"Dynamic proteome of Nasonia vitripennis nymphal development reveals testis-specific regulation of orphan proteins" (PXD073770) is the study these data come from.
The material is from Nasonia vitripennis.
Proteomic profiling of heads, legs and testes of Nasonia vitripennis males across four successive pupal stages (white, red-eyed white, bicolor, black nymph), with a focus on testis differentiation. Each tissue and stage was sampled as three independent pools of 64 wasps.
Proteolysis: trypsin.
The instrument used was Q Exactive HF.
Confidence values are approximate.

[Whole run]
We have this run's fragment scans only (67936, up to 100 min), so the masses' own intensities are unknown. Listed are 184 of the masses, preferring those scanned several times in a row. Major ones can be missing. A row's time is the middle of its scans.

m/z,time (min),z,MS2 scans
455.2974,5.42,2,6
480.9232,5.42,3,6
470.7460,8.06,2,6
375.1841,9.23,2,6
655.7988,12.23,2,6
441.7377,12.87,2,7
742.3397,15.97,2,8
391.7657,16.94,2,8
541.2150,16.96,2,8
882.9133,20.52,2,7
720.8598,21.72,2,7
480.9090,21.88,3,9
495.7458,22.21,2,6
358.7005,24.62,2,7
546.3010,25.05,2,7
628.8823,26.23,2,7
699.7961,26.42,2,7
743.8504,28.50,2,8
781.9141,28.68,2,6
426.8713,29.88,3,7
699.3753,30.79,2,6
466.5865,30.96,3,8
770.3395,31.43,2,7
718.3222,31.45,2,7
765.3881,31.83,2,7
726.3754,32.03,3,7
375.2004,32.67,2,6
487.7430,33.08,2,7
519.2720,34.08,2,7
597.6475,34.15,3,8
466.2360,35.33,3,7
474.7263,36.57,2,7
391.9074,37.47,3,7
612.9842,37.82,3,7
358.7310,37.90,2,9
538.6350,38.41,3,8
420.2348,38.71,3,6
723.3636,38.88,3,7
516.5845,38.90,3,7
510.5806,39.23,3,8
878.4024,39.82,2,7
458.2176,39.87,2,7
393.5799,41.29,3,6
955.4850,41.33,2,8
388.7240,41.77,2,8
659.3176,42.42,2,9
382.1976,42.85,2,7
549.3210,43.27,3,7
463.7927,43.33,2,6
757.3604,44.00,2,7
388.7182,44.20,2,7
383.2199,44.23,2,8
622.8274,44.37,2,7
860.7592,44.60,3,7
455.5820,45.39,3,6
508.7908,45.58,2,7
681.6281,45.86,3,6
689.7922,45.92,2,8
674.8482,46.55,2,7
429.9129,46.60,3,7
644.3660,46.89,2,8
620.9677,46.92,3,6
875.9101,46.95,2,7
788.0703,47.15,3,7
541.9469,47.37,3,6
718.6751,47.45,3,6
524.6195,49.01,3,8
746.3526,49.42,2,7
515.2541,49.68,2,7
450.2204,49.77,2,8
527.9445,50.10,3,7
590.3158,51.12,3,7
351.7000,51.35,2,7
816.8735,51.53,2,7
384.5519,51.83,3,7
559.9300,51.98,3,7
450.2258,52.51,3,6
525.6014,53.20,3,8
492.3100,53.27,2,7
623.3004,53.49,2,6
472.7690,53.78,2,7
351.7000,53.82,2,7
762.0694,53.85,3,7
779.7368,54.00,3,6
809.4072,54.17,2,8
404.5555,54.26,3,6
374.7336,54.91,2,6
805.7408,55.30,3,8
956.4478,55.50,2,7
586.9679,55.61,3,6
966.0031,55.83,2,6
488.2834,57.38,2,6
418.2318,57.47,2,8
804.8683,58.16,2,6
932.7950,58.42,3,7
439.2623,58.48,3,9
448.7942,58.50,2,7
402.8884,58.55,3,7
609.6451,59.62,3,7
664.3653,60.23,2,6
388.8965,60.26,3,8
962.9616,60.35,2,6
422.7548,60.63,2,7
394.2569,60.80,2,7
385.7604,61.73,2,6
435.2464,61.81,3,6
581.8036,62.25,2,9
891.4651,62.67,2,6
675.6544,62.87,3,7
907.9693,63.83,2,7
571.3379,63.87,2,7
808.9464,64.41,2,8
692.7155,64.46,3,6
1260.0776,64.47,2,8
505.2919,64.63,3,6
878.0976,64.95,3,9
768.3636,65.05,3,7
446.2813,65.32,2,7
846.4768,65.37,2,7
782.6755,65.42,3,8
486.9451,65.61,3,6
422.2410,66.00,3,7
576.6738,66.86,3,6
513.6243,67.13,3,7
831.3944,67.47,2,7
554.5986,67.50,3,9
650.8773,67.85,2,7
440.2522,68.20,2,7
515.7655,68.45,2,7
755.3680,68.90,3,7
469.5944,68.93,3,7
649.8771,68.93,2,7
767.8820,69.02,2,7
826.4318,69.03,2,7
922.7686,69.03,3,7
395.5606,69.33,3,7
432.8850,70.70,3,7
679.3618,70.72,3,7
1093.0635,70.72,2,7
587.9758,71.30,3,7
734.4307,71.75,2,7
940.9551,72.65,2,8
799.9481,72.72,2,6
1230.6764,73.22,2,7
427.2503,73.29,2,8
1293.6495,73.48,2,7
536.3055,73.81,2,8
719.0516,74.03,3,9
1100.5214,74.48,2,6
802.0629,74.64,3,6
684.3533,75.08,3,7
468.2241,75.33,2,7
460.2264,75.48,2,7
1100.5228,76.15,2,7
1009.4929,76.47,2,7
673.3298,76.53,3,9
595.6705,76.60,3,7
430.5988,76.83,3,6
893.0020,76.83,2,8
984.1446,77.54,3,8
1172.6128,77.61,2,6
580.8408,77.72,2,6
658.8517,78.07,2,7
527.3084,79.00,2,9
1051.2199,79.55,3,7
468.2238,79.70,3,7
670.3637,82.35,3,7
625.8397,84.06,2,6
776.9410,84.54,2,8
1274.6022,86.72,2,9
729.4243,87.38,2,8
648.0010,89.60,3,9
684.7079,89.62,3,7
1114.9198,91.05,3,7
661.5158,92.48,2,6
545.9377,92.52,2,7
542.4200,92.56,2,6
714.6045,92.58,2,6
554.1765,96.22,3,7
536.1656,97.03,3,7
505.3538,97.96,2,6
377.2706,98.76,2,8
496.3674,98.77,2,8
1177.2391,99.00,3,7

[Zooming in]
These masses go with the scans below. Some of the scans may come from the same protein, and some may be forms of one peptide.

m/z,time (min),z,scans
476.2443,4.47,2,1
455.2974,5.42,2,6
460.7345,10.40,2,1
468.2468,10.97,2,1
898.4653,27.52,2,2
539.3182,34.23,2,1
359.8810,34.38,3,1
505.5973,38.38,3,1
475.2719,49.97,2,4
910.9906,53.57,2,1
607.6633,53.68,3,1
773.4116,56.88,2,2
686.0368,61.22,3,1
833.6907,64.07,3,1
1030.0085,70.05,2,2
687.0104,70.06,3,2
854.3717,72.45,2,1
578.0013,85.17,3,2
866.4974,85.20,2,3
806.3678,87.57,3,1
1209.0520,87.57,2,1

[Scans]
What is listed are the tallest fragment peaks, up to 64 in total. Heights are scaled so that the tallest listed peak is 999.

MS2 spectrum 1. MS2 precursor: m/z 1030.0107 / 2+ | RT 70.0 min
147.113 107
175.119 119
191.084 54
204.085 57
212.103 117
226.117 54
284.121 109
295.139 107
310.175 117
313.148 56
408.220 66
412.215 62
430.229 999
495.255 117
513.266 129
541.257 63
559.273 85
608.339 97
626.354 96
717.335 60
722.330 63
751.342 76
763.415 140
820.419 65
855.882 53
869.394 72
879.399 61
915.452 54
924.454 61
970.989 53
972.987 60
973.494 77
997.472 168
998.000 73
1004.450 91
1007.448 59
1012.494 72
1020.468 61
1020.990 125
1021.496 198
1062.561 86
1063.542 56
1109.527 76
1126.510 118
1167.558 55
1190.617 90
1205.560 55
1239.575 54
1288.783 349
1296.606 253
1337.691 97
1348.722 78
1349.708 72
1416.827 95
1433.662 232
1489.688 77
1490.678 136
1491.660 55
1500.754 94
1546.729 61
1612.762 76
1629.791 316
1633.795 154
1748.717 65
Proposed peptide: NPTLSLHGIEGAFYEPGEK
Estimated probability: 99%
Could also be: none in contention
Protein: Peptidase M20 dimerisation domain-containing protein (A0A7M7HCK2)
Annotation:
147.113 → y1
430.229 → y4
559.273 → y5
722.330 → y6
869.394 → y7
997.472 → y9
1126.510 → y10
1239.575 → y11
1296.606 → y12
1433.662 → y13
717.335 → y13^2+
1546.729 → y14
1633.795 → y15
924.454 → y17^2+
972.987 → y18^2+
212.103 → b2
313.148 → b3
513.266 → b5
626.354 → b6
763.415 → b7
820.419 → b8
1062.561 → b10
1190.617 → b12
1337.691 → b13
1500.754 → b14
1629.791 → b15
412.215 → y4-18
541.257 → y5-18
915.452 → y17-18^2+
295.139 → b3-18
408.220 → b4-18
495.255 → b5-18
608.339 → b6-18
1612.762 → b15-17
1020.990 → p-18^2+
1021.496 → p-17^2+
284.121 → internal-EPG
973.494 → y18^2+ isotope

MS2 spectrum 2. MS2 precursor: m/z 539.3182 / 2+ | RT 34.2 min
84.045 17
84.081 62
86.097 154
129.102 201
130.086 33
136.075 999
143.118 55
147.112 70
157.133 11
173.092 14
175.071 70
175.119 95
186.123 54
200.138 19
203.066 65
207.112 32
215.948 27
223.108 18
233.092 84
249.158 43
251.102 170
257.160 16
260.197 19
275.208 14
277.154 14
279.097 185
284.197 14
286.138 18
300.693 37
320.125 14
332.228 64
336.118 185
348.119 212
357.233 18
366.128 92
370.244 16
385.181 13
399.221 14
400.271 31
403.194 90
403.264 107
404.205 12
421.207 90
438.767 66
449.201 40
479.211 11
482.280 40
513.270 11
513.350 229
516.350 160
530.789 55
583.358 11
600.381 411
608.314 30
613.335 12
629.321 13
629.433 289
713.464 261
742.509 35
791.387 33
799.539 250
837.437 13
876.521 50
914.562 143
Proposed peptide: YDGIILAGKK
Estimated probability: 99%
Could also be: none in contention
Protein: 60S ribosomal protein L11 (100123320, A0A7M7G8J5)
Annotation:
147.112 → y1
275.208 → y2
332.228 → y3
403.264 → y4
516.350 → y5
629.433 → y6
742.509 → y7
799.539 → y8
400.271 → y8^2+
914.562 → y9
279.097 → b2
336.118 → b3
449.201 → b4
129.102 → y1-18
130.086 → y1-17
251.102 → a2
421.207 → a4
186.123 → internal-GK
257.160 → internal-AGK
284.197 → internal-GII
286.138 → internal-DGI
370.244 → internal-LAGK
399.221 → internal-DGII
84.081 → imm K-17
86.097 → imm L/I
136.075 → imm Y
Likely co-fragmented peptide: DSYLSPIKR/2 at m/z 539.80, with y1 175.119, b2 203.066, b3 366.128, b4 479.211, y4 513.350, y5 600.381, y6 713.464, y7 876.521

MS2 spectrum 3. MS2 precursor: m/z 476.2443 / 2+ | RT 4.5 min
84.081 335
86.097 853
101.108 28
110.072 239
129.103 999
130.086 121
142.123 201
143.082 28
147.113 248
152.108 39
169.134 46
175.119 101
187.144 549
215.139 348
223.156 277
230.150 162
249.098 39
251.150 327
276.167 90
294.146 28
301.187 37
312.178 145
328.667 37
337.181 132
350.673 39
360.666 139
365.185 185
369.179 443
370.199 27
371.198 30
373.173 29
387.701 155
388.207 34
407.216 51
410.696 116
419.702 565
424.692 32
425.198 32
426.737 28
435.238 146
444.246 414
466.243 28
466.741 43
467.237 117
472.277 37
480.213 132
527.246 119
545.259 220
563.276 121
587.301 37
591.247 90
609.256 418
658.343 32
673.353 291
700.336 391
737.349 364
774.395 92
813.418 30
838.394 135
Proposed peptide: LTKEDAM(ox)K
Estimated probability: 99%
Could also be: none in contention
Protein: 60S ribosomal protein L11 (100123320, A0A7M7G8J5)
Annotation:
147.113 → y1
294.146 → y2
365.185 → y3
480.213 → y4
609.256 → y5
737.349 → y6
369.179 → y6^2+
838.394 → y7
419.702 → y7^2+
215.139 → b2
472.277 → b4
587.301 → b5
658.343 → b6
129.103 → y1-18
130.086 → y1-17
230.150 → y2-64
301.187 → y3-64
545.259 → y5-64
591.247 → y5-18
673.353 → y6-64
337.181 → y6-64^2+
360.666 → y6-17^2+
774.395 → y7-64
387.701 → y7-64^2+
410.696 → y7-18^2+
187.144 → a2
444.246 → p-64^2+
467.237 → p-18^2+
373.173 → internal-KED
84.081 → imm K-17
86.097 → imm L/I
101.108 → imm K

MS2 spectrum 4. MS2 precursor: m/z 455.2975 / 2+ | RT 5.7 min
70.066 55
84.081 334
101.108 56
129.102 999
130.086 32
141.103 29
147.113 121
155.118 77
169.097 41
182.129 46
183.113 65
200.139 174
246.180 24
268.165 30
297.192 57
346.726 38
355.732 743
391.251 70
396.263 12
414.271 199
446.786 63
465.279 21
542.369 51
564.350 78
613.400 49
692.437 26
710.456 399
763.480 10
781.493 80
Proposed peptide: KAPAKPAVK
Estimated probability: 99%
Could also be: none in contention
Protein: 60S ribosomal protein L11 (100123320, A0A7M7G8J5)
Annotation:
147.113 → y1
246.180 → y2
414.271 → y4
542.369 → y5
613.400 → y6
710.456 → y7
355.732 → y7^2+
781.493 → y8
391.251 → y8^2+
200.139 → b2
297.192 → b3
763.480 → b8
129.102 → y1-18
130.086 → y1-17
396.263 → y4-18
182.129 → b2-18
183.113 → b2-17
101.108 → a1
446.786 → p-17^2+
141.103 → internal-AP-28
169.097 → internal-AP
268.165 → internal-PAV
465.279 → internal-PAKPA
564.350 → internal-PAKPAV
70.066 → imm P
84.081 → imm K-17

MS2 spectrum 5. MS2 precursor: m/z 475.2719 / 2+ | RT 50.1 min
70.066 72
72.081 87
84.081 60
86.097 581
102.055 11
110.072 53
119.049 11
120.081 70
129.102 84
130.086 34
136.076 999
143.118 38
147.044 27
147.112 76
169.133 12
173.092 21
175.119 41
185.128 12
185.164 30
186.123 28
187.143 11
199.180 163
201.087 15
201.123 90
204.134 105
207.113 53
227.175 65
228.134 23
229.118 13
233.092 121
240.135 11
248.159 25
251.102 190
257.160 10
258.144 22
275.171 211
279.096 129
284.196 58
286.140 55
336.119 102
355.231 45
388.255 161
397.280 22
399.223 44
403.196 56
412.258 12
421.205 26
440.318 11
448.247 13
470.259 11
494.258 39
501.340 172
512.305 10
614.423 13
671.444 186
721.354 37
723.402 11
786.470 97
Compared with scan 2, this peptide measures about 128.09 Da lighter. Shared peaks include that scan's b2, b3 and y1. Shifted by that mass: that scan's y3 to 204.134 (y2 here), y4 to 275.171 (y3 here), y5 to 388.255 (y4 here), y6 to 501.340 (y5 here), y7 to 614.423 (y6 here).
Proposed peptide: YDGIILAGK
Estimated probability: 99%
Could also be: none in contention
Protein: 60S ribosomal protein L11 (100123320, A0A7M7G8J5)
Annotation:
147.112 → y1
204.134 → y2
275.171 → y3
388.255 → y4
501.340 → y5
614.423 → y6
671.444 → y7
786.470 → y8
279.096 → b2
336.119 → b3
129.102 → y1-18
130.086 → y1-17
186.123 → y2-18
257.160 → y3-18
258.144 → y3-17
251.102 → a2
185.128 → internal-LA
199.180 → internal-II-28
227.175 → internal-II
284.196 → internal-GII
286.140 → internal-DGI
355.231 → internal-ILAG
397.280 → internal-GIIL
399.223 → internal-DGII
84.081 → imm K-17
86.097 → imm L/I
136.076 → imm Y

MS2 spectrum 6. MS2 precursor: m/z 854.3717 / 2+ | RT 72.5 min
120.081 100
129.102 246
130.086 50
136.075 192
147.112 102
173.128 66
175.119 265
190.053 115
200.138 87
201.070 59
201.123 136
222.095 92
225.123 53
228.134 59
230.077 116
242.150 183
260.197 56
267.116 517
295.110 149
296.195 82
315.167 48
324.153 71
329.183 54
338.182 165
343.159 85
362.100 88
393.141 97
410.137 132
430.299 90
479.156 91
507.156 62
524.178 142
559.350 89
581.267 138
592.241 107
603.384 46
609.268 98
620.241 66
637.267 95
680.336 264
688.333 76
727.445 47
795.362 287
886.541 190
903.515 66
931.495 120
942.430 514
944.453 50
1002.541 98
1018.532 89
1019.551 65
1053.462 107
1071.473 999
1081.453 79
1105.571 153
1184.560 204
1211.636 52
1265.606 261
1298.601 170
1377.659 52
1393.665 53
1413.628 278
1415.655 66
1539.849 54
Proposed peptide: MYDNIEFDVNEYR
Estimated probability: 99%
Could also be: none in contention
Protein: Peptidase M20 dimerisation domain-containing protein (A0A7M7HCK2)
Annotation:
175.119 → y1
338.182 → y2
581.267 → y4
680.336 → y5
795.362 → y6
942.430 → y7
1071.473 → y8
1184.560 → y9
1298.601 → y10
1413.628 → y11
295.110 → b2
410.137 → b3
524.178 → b4
637.267 → b5
1053.462 → y8-18
507.156 → b4-17
620.241 → b5-17
267.116 → a2
609.268 → a5
200.138 → internal-NI-28
228.134 → internal-NI
230.077 → internal-DN
343.159 → internal-DNI
393.141 → internal-YDN
120.081 → imm F
136.075 → imm Y

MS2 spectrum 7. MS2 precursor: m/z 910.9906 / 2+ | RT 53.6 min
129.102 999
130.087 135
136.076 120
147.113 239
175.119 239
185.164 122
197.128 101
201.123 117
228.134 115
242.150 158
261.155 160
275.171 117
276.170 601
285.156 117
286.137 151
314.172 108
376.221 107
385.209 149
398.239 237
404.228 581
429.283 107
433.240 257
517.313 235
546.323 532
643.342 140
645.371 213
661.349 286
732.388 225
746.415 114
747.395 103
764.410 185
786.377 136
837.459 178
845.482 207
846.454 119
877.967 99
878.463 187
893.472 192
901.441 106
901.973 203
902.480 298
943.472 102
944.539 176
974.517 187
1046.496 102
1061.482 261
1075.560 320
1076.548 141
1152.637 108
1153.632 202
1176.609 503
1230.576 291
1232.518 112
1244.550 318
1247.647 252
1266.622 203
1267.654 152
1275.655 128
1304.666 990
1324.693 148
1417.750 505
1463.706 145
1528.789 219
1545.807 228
Proposed peptide: FKQLGATTELADLGTQK
Estimated probability: 99%
Could also be: none in contention
Protein: Peptidase M20 dimerisation domain-containing protein (A0A7M7HCK2)
Annotation:
147.113 → y1
275.171 → y2
376.221 → y3
433.240 → y4
546.323 → y5
661.349 → y6
732.388 → y7
974.517 → y9
1075.560 → y10
1176.609 → y11
1247.647 → y12
1304.666 → y13
1417.750 → y14
1545.807 → y15
837.459 → y16^2+
276.170 → b2
404.228 → b3
517.313 → b4
645.371 → b6
746.415 → b7
1275.655 → b12
129.102 → y1-18
130.087 → y1-17
643.342 → y6-18
764.410 → y15-18^2+
1528.789 → b15-18
902.480 → p-17^2+
242.150 → internal-QL
286.137 → internal-DLG
314.172 → internal-ELA

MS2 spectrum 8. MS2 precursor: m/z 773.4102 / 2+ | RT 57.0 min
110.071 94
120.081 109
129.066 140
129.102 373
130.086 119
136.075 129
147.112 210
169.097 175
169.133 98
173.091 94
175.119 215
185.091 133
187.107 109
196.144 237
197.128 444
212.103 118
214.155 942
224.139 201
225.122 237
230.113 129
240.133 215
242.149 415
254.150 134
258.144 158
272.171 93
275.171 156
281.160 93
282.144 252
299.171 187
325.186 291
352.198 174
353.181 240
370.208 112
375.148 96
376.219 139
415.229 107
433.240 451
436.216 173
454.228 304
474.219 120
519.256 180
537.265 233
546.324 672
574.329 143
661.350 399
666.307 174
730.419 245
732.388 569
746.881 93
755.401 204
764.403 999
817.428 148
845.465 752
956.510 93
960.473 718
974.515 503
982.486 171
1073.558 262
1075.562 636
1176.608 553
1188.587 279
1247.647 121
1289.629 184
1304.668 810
Against scan 7, this peptide measures about 275.16 Da lighter. The peaks in common include that scan's y5, y6, y7, y9, y10, y11, y12 and y13. Moved by the same mass: scan 7's b4 to 242.149 (b2 here), b6 to 370.208 (b4 here).
Proposed peptide: QLGATTELADLGTQK
Estimated probability: 99%
Could also be: none in contention
Protein: Peptidase M20 dimerisation domain-containing protein (A0A7M7HCK2)
Annotation:
147.112 → y1
275.171 → y2
376.219 → y3
433.240 → y4
546.324 → y5
661.350 → y6
732.388 → y7
845.465 → y8
974.515 → y9
1075.562 → y10
1176.608 → y11
1247.647 → y12
1304.668 → y13
242.149 → b2
299.171 → b3
370.208 → b4
129.102 → y1-18
130.086 → y1-17
258.144 → y2-17
415.229 → y4-18
956.510 → y9-18
224.139 → b2-18
225.122 → b2-17
281.160 → b3-18
282.144 → b3-17
352.198 → b4-18
353.181 → b4-17
454.228 → b5-17
982.486 → b10-18
214.155 → a2
764.403 → p-18^2+
129.066 → internal-GA
173.091 → internal-AT
212.103 → internal-TQ-18
230.113 → internal-TQ
Likely co-fragmented peptide: VSATDIDDGVNSVVR/2 at m/z 773.88, with y1 175.119, b2 187.107, b5 474.219, y5 574.329, y7 730.419, y9 960.473, y10 1073.558, y11 1188.587, y12 1289.629

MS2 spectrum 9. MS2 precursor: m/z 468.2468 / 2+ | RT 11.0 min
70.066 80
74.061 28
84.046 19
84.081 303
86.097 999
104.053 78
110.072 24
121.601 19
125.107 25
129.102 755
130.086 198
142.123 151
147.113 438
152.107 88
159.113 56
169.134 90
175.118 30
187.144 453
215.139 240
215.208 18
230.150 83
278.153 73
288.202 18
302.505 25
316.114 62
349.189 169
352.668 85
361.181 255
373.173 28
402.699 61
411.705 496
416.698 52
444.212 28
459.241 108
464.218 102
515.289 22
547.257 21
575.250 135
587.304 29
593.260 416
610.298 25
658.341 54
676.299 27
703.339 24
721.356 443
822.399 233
Compared with scan 3, this peptide measures about 16.00 Da lighter. The peaks in common include that scan's b2, b5, b6 and y1. Shifted by that mass: that scan's y2 to 278.153, y3 to 349.189, y4 to 464.218, y5 to 593.260, y6 to 721.356.
Proposed peptide: LTKEDAMK
Estimated probability: 99%
Could also be: none in contention
Protein: 60S ribosomal protein L11 (100123320, A0A7M7G8J5)
Annotation:
147.113 → y1
278.153 → y2
349.189 → y3
464.218 → y4
593.260 → y5
721.356 → y6
361.181 → y6^2+
822.399 → y7
411.705 → y7^2+
215.139 → b2
587.304 → b5
658.341 → b6
129.102 → y1-18
130.086 → y1-17
575.250 → y5-18
703.339 → y6-18
352.668 → y6-17^2+
402.699 → y7-18^2+
187.144 → a2
459.241 → p-18^2+
230.150 → internal-TK
316.114 → internal-EDA
373.173 → internal-KED
74.061 → imm T
84.046 → imm E-18
84.081 → imm K-17
86.097 → imm L/I
104.053 → imm M

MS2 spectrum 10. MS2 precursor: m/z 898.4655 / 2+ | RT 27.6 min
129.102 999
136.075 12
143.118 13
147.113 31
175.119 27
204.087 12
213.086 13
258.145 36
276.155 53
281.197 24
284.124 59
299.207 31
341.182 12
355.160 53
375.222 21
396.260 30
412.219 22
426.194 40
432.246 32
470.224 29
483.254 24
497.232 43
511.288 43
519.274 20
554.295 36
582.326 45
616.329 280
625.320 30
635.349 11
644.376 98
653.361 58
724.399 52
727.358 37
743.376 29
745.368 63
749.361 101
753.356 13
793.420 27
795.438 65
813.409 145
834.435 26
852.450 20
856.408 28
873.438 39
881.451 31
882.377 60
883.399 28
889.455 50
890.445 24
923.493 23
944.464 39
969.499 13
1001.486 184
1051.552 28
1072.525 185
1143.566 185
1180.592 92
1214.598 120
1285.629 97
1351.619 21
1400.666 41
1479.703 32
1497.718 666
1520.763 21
Proposed peptide: GLKPDAAAAGAQEPSGVEK
Estimated probability: 99%
Could also be: none in contention
Protein: Translin (A0A7M7Q1V5)
Annotation:
147.113 → y1
276.155 → y2
375.222 → y3
432.246 → y4
519.274 → y5
616.329 → y6
745.368 → y7
873.438 → y8
944.464 → y9
1001.486 → y10
1072.525 → y11
1143.566 → y12
1214.598 → y13
1285.629 → y14
1400.666 → y15
1497.718 → y16
749.361 → y16^2+
813.409 → y17^2+
299.207 → b3
396.260 → b4
511.288 → b5
582.326 → b6
653.361 → b7
724.399 → b8
795.438 → b9
852.450 → b10
923.493 → b11
1051.552 → b12
1180.592 → b13
1520.763 → b17
129.102 → y1-18
258.145 → y2-18
727.358 → y7-18
856.408 → y8-17
1479.703 → y16-18
281.197 → b3-18
635.349 → b7-18
834.435 → b10-18
143.118 → a2
889.455 → p-18^2+
213.086 → internal-PD
284.124 → internal-PDA
341.182 → internal-KPD
355.160 → internal-QEP
412.219 → internal-KPDA
426.194 → internal-AQEP
470.224 → internal-PSGVE
497.232 → internal-PDAAAA

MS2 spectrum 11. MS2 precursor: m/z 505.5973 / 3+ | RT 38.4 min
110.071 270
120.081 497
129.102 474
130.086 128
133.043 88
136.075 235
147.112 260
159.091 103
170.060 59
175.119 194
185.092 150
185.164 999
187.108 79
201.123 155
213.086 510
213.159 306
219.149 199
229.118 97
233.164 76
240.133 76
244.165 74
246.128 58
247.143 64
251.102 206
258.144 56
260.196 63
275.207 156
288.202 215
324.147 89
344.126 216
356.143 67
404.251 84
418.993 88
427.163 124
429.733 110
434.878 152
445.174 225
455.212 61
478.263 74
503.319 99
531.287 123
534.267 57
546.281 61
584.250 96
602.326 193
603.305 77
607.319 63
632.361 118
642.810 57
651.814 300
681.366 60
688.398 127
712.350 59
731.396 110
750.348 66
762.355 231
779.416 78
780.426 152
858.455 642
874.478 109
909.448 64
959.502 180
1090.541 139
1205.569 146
Proposed peptide: IVPDMTPEEVEKK
Estimated probability: 99%
Could also be: none in contention
Protein: Peptidase M20 dimerisation domain-containing protein (A0A7M7HCK2)
Annotation:
147.112 → y1
275.207 → y2
404.251 → y3
503.319 → y4
632.361 → y5
858.455 → y7
429.733 → y7^2+
959.502 → y8
1090.541 → y9
1205.569 → y10
651.814 → y11^2+
434.878 → y11^3+
213.159 → b2
129.102 → y1-18
130.086 → y1-17
642.810 → y11-18^2+
185.164 → a2
344.126 → internal-PDM
356.143 → internal-PEE
445.174 → internal-PDMT
455.212 → internal-PEEV
712.350 → internal-PEEVEK

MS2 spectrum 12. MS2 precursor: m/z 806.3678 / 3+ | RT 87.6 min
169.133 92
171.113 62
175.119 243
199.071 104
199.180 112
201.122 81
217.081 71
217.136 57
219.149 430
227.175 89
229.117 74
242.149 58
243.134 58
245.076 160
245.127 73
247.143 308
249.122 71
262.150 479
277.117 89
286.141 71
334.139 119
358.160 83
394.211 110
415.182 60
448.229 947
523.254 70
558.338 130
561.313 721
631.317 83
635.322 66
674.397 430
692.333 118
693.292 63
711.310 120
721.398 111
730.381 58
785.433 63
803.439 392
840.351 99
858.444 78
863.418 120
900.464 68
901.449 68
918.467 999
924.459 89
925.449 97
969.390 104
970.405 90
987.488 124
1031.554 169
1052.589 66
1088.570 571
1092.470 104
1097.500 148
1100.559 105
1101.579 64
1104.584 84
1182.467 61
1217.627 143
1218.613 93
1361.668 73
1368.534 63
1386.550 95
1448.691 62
Proposed peptide: FVFEGMEESGSEGLDELLWSR
Estimated probability: 99%
Could also be: none in contention
Protein: Peptidase M20 dimerisation domain-containing protein (A0A7M7HCK2)
Annotation:
175.119 → y1
262.150 → y2
448.229 → y3
561.313 → y4
674.397 → y5
803.439 → y6
918.467 → y7
1031.554 → y8
1088.570 → y9
1361.668 → y12
1448.691 → y13
247.143 → b2
394.211 → b3
523.254 → b4
711.310 → b6
840.351 → b7
1386.550 → b13
245.127 → y2-17
785.433 → y6-18
900.464 → y7-18
1182.467 → b11-18
1368.534 → b13-18
219.149 → a2
171.113 → internal-GL
199.071 → internal-ES-18
199.180 → internal-LL-28
201.122 → internal-LD-28
217.081 → internal-ES
227.175 → internal-LL
229.117 → internal-LD
243.134 → internal-EL
245.076 → internal-DE
249.122 → internal-FE-28
277.117 → internal-FE
286.141 → internal-GLD
334.139 → internal-FEG
358.160 → internal-LDE
415.182 → internal-EGLD
Likely co-fragmented peptide: KFDVNTSAIQVLIEQVNNLDR/3 at m/z 806.10, with y5 631.317, y6 730.381, y7 858.444, b8 863.418, y8 987.488

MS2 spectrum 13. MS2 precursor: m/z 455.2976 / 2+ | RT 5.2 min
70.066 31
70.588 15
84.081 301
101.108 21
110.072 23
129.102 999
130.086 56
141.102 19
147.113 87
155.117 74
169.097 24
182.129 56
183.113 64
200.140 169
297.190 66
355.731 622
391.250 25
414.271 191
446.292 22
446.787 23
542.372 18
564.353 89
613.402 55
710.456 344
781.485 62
The same precursor as scan 4. The peaks in common include scan 4's b3, y1, y4, y6, y7, y7^2+, y8 and y8^2+.
Proposed peptide: KAPAKPAVK
Estimated probability: 99%
Could also be: none in contention
Protein: 60S ribosomal protein L11 (100123320, A0A7M7G8J5)
Annotation:
147.113 → y1
414.271 → y4
613.402 → y6
710.456 → y7
355.731 → y7^2+
781.485 → y8
391.250 → y8^2+
200.140 → b2
297.190 → b3
129.102 → y1-18
130.086 → y1-17
182.129 → b2-18
183.113 → b2-17
101.108 → a1
446.292 → p-18^2+
446.787 → p-17^2+
141.102 → internal-AP-28
169.097 → internal-AP
564.353 → internal-PAKPAV
70.066 → imm P
84.081 → imm K-17

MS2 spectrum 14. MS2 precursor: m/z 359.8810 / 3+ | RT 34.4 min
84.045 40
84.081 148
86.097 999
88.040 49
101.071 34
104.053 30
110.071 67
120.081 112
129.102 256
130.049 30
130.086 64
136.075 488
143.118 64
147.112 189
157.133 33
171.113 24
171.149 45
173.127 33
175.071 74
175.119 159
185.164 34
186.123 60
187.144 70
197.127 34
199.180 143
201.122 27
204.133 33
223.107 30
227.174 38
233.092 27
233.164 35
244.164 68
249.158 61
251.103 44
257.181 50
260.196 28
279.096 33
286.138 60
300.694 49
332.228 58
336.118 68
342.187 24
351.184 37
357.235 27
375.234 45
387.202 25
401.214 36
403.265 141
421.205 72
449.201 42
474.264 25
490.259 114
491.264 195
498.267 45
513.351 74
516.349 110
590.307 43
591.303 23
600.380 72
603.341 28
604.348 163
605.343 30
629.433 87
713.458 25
Same neutral mass as scan 2, at another charge and at about the same time. Shared peaks include scan 2's b2, b3, b4, y1, y3, y4, y5 and y6.
Proposed peptide: YDGIILAGKK
Estimated probability: 99%
Could also be: none in contention
Protein: 60S ribosomal protein L11 (100123320, A0A7M7G8J5)
Annotation:
147.112 → y1
332.228 → y3
403.265 → y4
516.349 → y5
629.433 → y6
279.096 → b2
336.118 → b3
449.201 → b4
129.102 → y1-18
130.086 → y1-17
251.103 → a2
421.205 → a4
143.118 → internal-GI-28
171.113 → internal-GI
186.123 → internal-GK
199.180 → internal-II-28
227.174 → internal-II
286.138 → internal-DGI
84.081 → imm K-17
86.097 → imm L/I
88.040 → imm D
136.075 → imm Y

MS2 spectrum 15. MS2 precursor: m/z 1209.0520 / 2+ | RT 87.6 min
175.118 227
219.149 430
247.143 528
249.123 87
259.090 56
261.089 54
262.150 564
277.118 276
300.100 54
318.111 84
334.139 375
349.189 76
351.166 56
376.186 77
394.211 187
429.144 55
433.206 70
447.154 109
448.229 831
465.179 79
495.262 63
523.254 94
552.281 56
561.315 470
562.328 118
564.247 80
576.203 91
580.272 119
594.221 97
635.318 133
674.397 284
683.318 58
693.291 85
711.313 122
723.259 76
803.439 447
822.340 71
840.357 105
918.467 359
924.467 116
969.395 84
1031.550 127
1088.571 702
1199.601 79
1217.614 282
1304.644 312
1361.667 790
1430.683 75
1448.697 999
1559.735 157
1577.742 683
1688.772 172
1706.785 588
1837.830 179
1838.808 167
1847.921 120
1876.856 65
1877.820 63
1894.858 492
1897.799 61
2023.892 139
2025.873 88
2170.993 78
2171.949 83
Same neutral mass as scan 12, at another charge and at about the same time. Recurring here: that scan's y4, y5, y6, y7, y8, y9, y12 and y13.
Proposed peptide: FVFEGMEESGSEGLDELLWSR
Estimated probability: 99%
Could also be: none in contention
Protein: Peptidase M20 dimerisation domain-containing protein (A0A7M7HCK2)
Annotation:
175.118 → y1
262.150 → y2
448.229 → y3
561.315 → y4
674.397 → y5
803.439 → y6
918.467 → y7
1031.550 → y8
1088.571 → y9
1217.614 → y10
1304.644 → y11
1361.667 → y12
1448.697 → y13
1577.742 → y14
1706.785 → y15
1837.830 → y16
1894.858 → y17
2023.892 → y18
247.143 → b2
394.211 → b3
523.254 → b4
580.272 → b5
711.313 → b6
840.357 → b7
969.395 → b8
1199.601 → y10-18
1430.683 → y13-18
1559.735 → y14-18
1688.772 → y15-18
1877.820 → y17-17
822.340 → b7-18
219.149 → a2
495.262 → a4
552.281 → a5
683.318 → a6
249.123 → internal-FE-28
259.090 → internal-EE
261.089 → internal-ME
277.118 → internal-FE
300.100 → internal-EGM-18
318.111 → internal-EGM
334.139 → internal-FEG
376.186 → internal-VFE
433.206 → internal-VFEG
447.154 → internal-EGME
465.179 → internal-FEGM

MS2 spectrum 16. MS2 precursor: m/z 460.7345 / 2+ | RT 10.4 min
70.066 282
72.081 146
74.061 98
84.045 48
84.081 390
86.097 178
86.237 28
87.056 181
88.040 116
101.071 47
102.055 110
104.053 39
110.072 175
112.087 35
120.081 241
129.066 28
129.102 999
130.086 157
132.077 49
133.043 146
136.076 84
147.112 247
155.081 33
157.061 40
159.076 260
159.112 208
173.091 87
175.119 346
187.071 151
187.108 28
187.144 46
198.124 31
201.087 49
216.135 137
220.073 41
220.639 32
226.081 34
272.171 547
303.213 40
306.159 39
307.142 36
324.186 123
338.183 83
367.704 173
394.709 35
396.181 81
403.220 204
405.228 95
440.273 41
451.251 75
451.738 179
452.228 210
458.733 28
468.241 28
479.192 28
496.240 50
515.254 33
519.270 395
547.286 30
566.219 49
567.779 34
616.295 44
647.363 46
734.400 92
Proposed peptide: DASKNVMR
Estimated probability: 99%
Could also be: none in contention
Protein: 60S ribosomal protein L11 (100123320, A0A7M7G8J5)
Annotation:
175.119 → y1
306.159 → y2
405.228 → y3
519.270 → y4
647.363 → y5
324.186 → y5^2+
734.400 → y6
367.704 → y6^2+
403.220 → y7^2+
187.071 → b2
394.709 → y7-17^2+
88.040 → a1
159.076 → a2
72.081 → imm V
84.081 → imm K-17
87.056 → imm N
104.053 → imm M
112.087 → imm R-17

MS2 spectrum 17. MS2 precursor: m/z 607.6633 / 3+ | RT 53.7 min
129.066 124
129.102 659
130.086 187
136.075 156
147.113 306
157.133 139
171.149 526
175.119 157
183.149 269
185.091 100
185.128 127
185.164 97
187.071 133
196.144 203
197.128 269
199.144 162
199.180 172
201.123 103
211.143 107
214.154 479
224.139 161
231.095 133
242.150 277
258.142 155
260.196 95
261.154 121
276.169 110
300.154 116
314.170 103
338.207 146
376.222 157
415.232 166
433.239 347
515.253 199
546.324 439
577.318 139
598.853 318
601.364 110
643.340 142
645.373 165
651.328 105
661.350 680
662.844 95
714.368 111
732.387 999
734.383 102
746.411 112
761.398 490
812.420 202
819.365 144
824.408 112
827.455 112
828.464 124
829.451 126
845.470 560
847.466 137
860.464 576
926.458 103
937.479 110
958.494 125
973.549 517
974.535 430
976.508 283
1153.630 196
Same neutral mass as scan 7, at another charge and at about the same time. The peaks in common include that scan's b6, b7, y1, y3, y4, y5, y6 and y7.
Proposed peptide: FKQLGATTELADLGTQK
Estimated probability: 99%
Could also be: none in contention
Protein: Peptidase M20 dimerisation domain-containing protein (A0A7M7HCK2)
Annotation:
147.113 → y1
376.222 → y3
433.239 → y4
546.324 → y5
661.350 → y6
732.387 → y7
845.470 → y8
276.169 → b2
645.373 → b6
746.411 → b7
847.466 → b8
976.508 → b9
129.102 → y1-18
130.086 → y1-17
258.142 → y2-17
415.232 → y4-18
643.340 → y6-18
827.455 → y8-18
829.451 → b8-18
958.494 → b9-18
300.154 → internal-LAD
314.170 → internal-ELA
Likely co-fragmented peptide: QIIVC(cam)NNLIK/2 at m/z 607.85, with b2 242.150, y2 260.196, y5 601.364, y6 761.398, y7 860.464, y8 973.549

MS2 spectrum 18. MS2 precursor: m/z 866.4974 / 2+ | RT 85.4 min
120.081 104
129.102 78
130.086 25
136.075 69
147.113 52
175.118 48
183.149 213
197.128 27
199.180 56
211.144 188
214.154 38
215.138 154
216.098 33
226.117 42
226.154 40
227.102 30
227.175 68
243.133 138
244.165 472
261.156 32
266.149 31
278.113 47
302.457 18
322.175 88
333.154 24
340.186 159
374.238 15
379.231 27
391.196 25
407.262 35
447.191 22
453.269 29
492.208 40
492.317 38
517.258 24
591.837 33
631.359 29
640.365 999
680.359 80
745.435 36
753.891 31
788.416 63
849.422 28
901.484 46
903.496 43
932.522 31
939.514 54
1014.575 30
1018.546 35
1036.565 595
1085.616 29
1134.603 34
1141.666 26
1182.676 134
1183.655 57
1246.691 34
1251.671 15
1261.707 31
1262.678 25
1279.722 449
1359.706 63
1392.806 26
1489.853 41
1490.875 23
Proposed peptide: EIPLPPALLGTLGTDPK
Estimated probability: 99%
Could also be: none in contention
Protein: Peptidase M20 dimerisation domain-containing protein (A0A7M7HCK2)
Annotation:
147.113 → y1
244.165 → y2
517.258 → y5
788.416 → y8
1014.575 → y10
1085.616 → y11
1182.676 → y12
591.837 → y12^2+
1279.722 → y13
640.365 → y13^2+
1392.806 → y14
1489.853 → y15
745.435 → y15^2+
243.133 → b2
340.186 → b3
453.269 → b4
129.102 → y1-18
130.086 → y1-17
226.154 → y2-18
1261.707 → y13-18
631.359 → y13-18^2+
322.175 → b3-18
215.138 → a2
183.149 → internal-IP-28
199.180 → internal-LL-28
211.144 → internal-IP
227.175 → internal-LL
266.149 → internal-PPA
379.231 → internal-LPPA
492.317 → internal-PPALL

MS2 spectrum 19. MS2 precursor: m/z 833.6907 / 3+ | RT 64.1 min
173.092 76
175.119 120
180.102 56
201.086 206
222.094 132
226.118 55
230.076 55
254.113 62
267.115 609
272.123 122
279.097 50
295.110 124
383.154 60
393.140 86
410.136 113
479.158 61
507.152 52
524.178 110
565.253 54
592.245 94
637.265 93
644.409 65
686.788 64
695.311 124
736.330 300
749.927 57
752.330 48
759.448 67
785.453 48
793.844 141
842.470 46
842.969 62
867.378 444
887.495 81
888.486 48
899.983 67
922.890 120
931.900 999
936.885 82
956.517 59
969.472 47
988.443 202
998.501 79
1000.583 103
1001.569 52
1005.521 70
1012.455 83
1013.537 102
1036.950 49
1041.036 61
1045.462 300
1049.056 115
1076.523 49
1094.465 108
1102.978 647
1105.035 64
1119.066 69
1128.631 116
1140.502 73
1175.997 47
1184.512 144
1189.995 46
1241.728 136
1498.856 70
Compared with scan 6, the neutral mass is about 791.32 Da heavier. Shared peaks include that scan's b2, b3, b4, b5 and y1.
Proposed peptide: MYDNIEFDVNEYRDTC(cam)GTTR
Estimated probability: 99%
Could also be: none in contention
Protein: Peptidase M20 dimerisation domain-containing protein (A0A7M7HCK2)
Annotation:
175.119 → y1
695.311 → y6
565.253 → y9^2+
736.330 → y12^2+
793.844 → y13^2+
867.378 → y14^2+
931.900 → y15^2+
988.443 → y16^2+
1045.462 → y17^2+
1102.978 → y18^2+
1184.512 → y19^2+
295.110 → b2
410.136 → b3
524.178 → b4
637.265 → b5
922.890 → y15-18^2+
1036.950 → y17-17^2+
1094.465 → y18-17^2+
1175.997 → y19-17^2+
507.152 → b4-17
267.115 → a2
230.076 → internal-DN
279.097 → internal-YD
393.140 → internal-YDN

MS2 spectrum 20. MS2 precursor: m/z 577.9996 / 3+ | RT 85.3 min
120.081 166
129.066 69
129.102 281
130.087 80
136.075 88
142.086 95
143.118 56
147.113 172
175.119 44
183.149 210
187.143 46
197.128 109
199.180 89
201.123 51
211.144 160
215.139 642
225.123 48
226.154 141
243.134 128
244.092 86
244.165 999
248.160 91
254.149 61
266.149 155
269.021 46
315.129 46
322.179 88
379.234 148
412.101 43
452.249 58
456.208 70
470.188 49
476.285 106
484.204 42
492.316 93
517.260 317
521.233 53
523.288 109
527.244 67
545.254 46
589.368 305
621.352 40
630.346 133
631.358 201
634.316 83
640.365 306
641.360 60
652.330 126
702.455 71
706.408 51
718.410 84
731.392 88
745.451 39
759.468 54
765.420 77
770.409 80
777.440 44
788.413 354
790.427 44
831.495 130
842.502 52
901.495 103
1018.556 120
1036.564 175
The same neutral mass as scan 18, at another charge and at about the same time. The peaks in common include that scan's b2, y1, y2, y5, y8 and y13^2+.
Proposed peptide: EIPLPPALLGTLGTDPK
Estimated probability: 99%
Could also be: none in contention
Protein: Peptidase M20 dimerisation domain-containing protein (A0A7M7HCK2)
Annotation:
147.113 → y1
244.165 → y2
517.260 → y5
630.346 → y6
731.392 → y7
788.413 → y8
901.495 → y9
640.365 → y13^2+
243.134 → b2
718.410 → b7
831.495 → b8
129.102 → y1-18
130.087 → y1-17
226.154 → y2-18
770.409 → y8-18
631.358 → y13-18^2+
225.123 → b2-18
322.179 → b3-18
215.139 → a2
183.149 → internal-IP-28
211.144 → internal-IP
266.149 → internal-PPA
379.234 → internal-LPPA
476.285 → internal-PLPPA
492.316 → internal-PPALL
589.368 → internal-PLPPAL

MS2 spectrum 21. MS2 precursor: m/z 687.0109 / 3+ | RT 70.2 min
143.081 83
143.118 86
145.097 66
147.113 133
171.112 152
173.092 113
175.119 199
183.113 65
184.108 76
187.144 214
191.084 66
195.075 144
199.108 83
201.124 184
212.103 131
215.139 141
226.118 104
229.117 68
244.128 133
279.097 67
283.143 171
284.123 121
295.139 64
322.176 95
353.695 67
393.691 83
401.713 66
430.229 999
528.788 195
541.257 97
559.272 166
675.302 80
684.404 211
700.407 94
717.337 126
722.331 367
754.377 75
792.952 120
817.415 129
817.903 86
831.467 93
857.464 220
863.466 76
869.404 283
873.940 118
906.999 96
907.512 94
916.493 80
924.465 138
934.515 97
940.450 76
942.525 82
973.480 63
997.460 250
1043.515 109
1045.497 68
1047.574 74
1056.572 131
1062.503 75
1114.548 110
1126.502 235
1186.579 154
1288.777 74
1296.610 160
Same neutral mass as scan 1, at another charge and at about the same time. Recurring here: that scan's y5, y6, y7, y9, y10, y12, y13^2+ and y17^2+.
Proposed peptide: NPTLSLHGIEGAFYEPGEK
Estimated probability: 99%
Could also be: none in contention
Protein: Peptidase M20 dimerisation domain-containing protein (A0A7M7HCK2)
Annotation:
147.113 → y1
430.229 → y4
559.272 → y5
722.331 → y6
869.404 → y7
940.450 → y8
997.460 → y9
1126.502 → y10
1296.610 → y12
717.337 → y13^2+
873.940 → y16^2+
924.465 → y17^2+
212.103 → b2
541.257 → y5-18
195.075 → b2-17
295.139 → b3-18
401.713 → b8-18^2+
916.493 → b9-17
184.108 → a2
143.118 → internal-GI-28
171.112 → internal-GI
183.113 → internal-LS-18
187.144 → internal-TL-28
199.108 → internal-PT
201.124 → internal-LS
215.139 → internal-TL
284.123 → internal-EPG

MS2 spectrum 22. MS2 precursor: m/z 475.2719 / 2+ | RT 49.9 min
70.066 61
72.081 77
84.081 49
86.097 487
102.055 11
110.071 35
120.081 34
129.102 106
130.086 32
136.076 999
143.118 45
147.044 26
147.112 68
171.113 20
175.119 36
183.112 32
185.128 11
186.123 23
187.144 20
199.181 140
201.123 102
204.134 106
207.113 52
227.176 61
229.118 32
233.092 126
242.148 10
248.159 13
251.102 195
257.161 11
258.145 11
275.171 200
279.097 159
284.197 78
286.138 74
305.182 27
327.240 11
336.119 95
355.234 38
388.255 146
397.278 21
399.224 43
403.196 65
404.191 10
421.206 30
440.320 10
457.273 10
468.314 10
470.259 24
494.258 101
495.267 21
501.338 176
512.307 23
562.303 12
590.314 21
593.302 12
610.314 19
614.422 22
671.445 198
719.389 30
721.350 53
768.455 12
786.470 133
The same precursor as scan 5 and at about the same time. Shared peaks include that scan's y1, y2, y3, y4, y5, y6, y7 and y8.
Proposed peptide: YDGIILAGK
Estimated probability: 99%
Could also be: none in contention
Protein: 60S ribosomal protein L11 (100123320, A0A7M7G8J5)
Annotation:
147.112 → y1
204.134 → y2
275.171 → y3
388.255 → y4
501.338 → y5
614.422 → y6
671.445 → y7
786.470 → y8
279.097 → b2
336.119 → b3
129.102 → y1-18
130.086 → y1-17
186.123 → y2-18
257.161 → y3-18
258.145 → y3-17
768.455 → y8-18
251.102 → a2
143.118 → internal-GI-28
171.113 → internal-GI
185.128 → internal-LA
199.181 → internal-II-28
227.176 → internal-II
242.148 → internal-LAG
284.197 → internal-GII
286.138 → internal-DGI
355.234 → internal-ILAG
397.278 → internal-GIIL
399.224 → internal-DGII
84.081 → imm K-17
86.097 → imm L/I
136.076 → imm Y

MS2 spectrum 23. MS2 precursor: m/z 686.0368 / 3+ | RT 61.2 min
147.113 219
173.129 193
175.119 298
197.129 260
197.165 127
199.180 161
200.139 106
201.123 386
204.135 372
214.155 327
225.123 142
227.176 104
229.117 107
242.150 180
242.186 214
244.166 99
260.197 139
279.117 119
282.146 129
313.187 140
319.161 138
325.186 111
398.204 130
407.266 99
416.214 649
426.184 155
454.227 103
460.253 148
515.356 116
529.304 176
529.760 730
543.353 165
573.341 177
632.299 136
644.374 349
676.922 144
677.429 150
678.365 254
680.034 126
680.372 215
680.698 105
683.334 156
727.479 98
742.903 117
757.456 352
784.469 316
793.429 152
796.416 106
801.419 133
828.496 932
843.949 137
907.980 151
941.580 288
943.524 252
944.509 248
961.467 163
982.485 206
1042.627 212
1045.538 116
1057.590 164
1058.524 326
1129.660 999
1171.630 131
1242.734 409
Relative to scan 8, the neutral mass is about 510.28 Da heavier. The peaks in common include scan 8's b2 and y1. Moved by the same mass: scan 8's y4 to 943.524 (y9 here), y6 to 1171.630 (y11 here).
Proposed peptide: QLGATTELADLGTQKLPN(deam)GK
Estimated probability: 99%
Could also be: none in contention
Protein: Peptidase M20 dimerisation domain-containing protein (A0A7M7HCK2)
Annotation:
147.113 → y1
204.135 → y2
319.161 → y3
416.214 → y4
529.304 → y5
943.524 → y9
1171.630 → y11
742.903 → y14^2+
793.429 → y15^2+
843.949 → y16^2+
907.980 → y18^2+
242.150 → b2
398.204 → y4-18
225.123 → b2-17
282.146 → b3-17
454.227 → b5-17
683.334 → b7-18
796.416 → b8-18
982.485 → b10-18
214.155 → a2
680.034 → p-18^3+
680.372 → p-18^3+ isotope

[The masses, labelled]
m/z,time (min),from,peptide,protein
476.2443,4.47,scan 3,LTKEDAM(ox)K,60S ribosomal protein L11 (A0A7M7G8J5)
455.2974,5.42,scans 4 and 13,KAPAKPAVK,60S ribosomal protein L11 (A0A7M7G8J5)
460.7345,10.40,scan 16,DASKNVMR,60S ribosomal protein L11 (A0A7M7G8J5)
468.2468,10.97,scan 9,LTKEDAMK,60S ribosomal protein L11 (A0A7M7G8J5)
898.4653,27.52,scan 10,GLKPDAAAAGAQEPSGVEK,Translin (A0A7M7Q1V5)
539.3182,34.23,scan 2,YDGIILAGKK,60S ribosomal protein L11 (A0A7M7G8J5)
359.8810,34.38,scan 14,YDGIILAGKK,60S ribosomal protein L11 (A0A7M7G8J5)
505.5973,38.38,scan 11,IVPDMTPEEVEKK,Peptidase M20 dimerisation domain-containing protein (A0A7M7HCK2)
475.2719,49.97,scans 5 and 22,YDGIILAGK,60S ribosomal protein L11 (A0A7M7G8J5)
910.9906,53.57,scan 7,FKQLGATTELADLGTQK,Peptidase M20 dimerisation domain-containing protein (A0A7M7HCK2)
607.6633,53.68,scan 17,FKQLGATTELADLGTQK,Peptidase M20 dimerisation domain-containing protein (A0A7M7HCK2)
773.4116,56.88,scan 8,QLGATTELADLGTQK,Peptidase M20 dimerisation domain-containing protein (A0A7M7HCK2)
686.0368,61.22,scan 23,QLGATTELADLGTQKLPN(deam)GK,Peptidase M20 dimerisation domain-containing protein (A0A7M7HCK2)
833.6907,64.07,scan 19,MYDNIEFDVNEYRDTC(cam)GTTR,Peptidase M20 dimerisation domain-containing protein (A0A7M7HCK2)
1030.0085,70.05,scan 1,NPTLSLHGIEGAFYEPGEK,Peptidase M20 dimerisation domain-containing protein (A0A7M7HCK2)
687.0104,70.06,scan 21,NPTLSLHGIEGAFYEPGEK,Peptidase M20 dimerisation domain-containing protein (A0A7M7HCK2)
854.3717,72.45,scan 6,MYDNIEFDVNEYR,Peptidase M20 dimerisation domain-containing protein (A0A7M7HCK2)
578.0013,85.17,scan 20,EIPLPPALLGTLGTDPK,Peptidase M20 dimerisation domain-containing protein (A0A7M7HCK2)
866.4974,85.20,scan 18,EIPLPPALLGTLGTDPK,Peptidase M20 dimerisation domain-containing protein (A0A7M7HCK2)
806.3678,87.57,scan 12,FVFEGMEESGSEGLDELLWSR,Peptidase M20 dimerisation domain-containing protein (A0A7M7HCK2)
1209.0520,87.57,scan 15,FVFEGMEESGSEGLDELLWSR,Peptidase M20 dimerisation domain-containing protein (A0A7M7HCK2)

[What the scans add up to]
- Scans 1, 6, 7, 8, 11, 12, 15, 17, 18, 19, 20, 21 and 23: 9 peptides of Peptidase M20 dimerisation domain-containing protein (A0A7M7HCK2). These scans cover residues 55-93, 163-183, 279-298, 315-333 and 348-360 of its 477 residues.
- Scans 2, 3, 4, 5, 9, 13, 14, 16 and 22: 5 peptides of 60S ribosomal protein L11 (100123320, A0A7M7G8J5). These scans cover residues 6-14, 22-29, 173-180 and 186-195 of its 195 residues.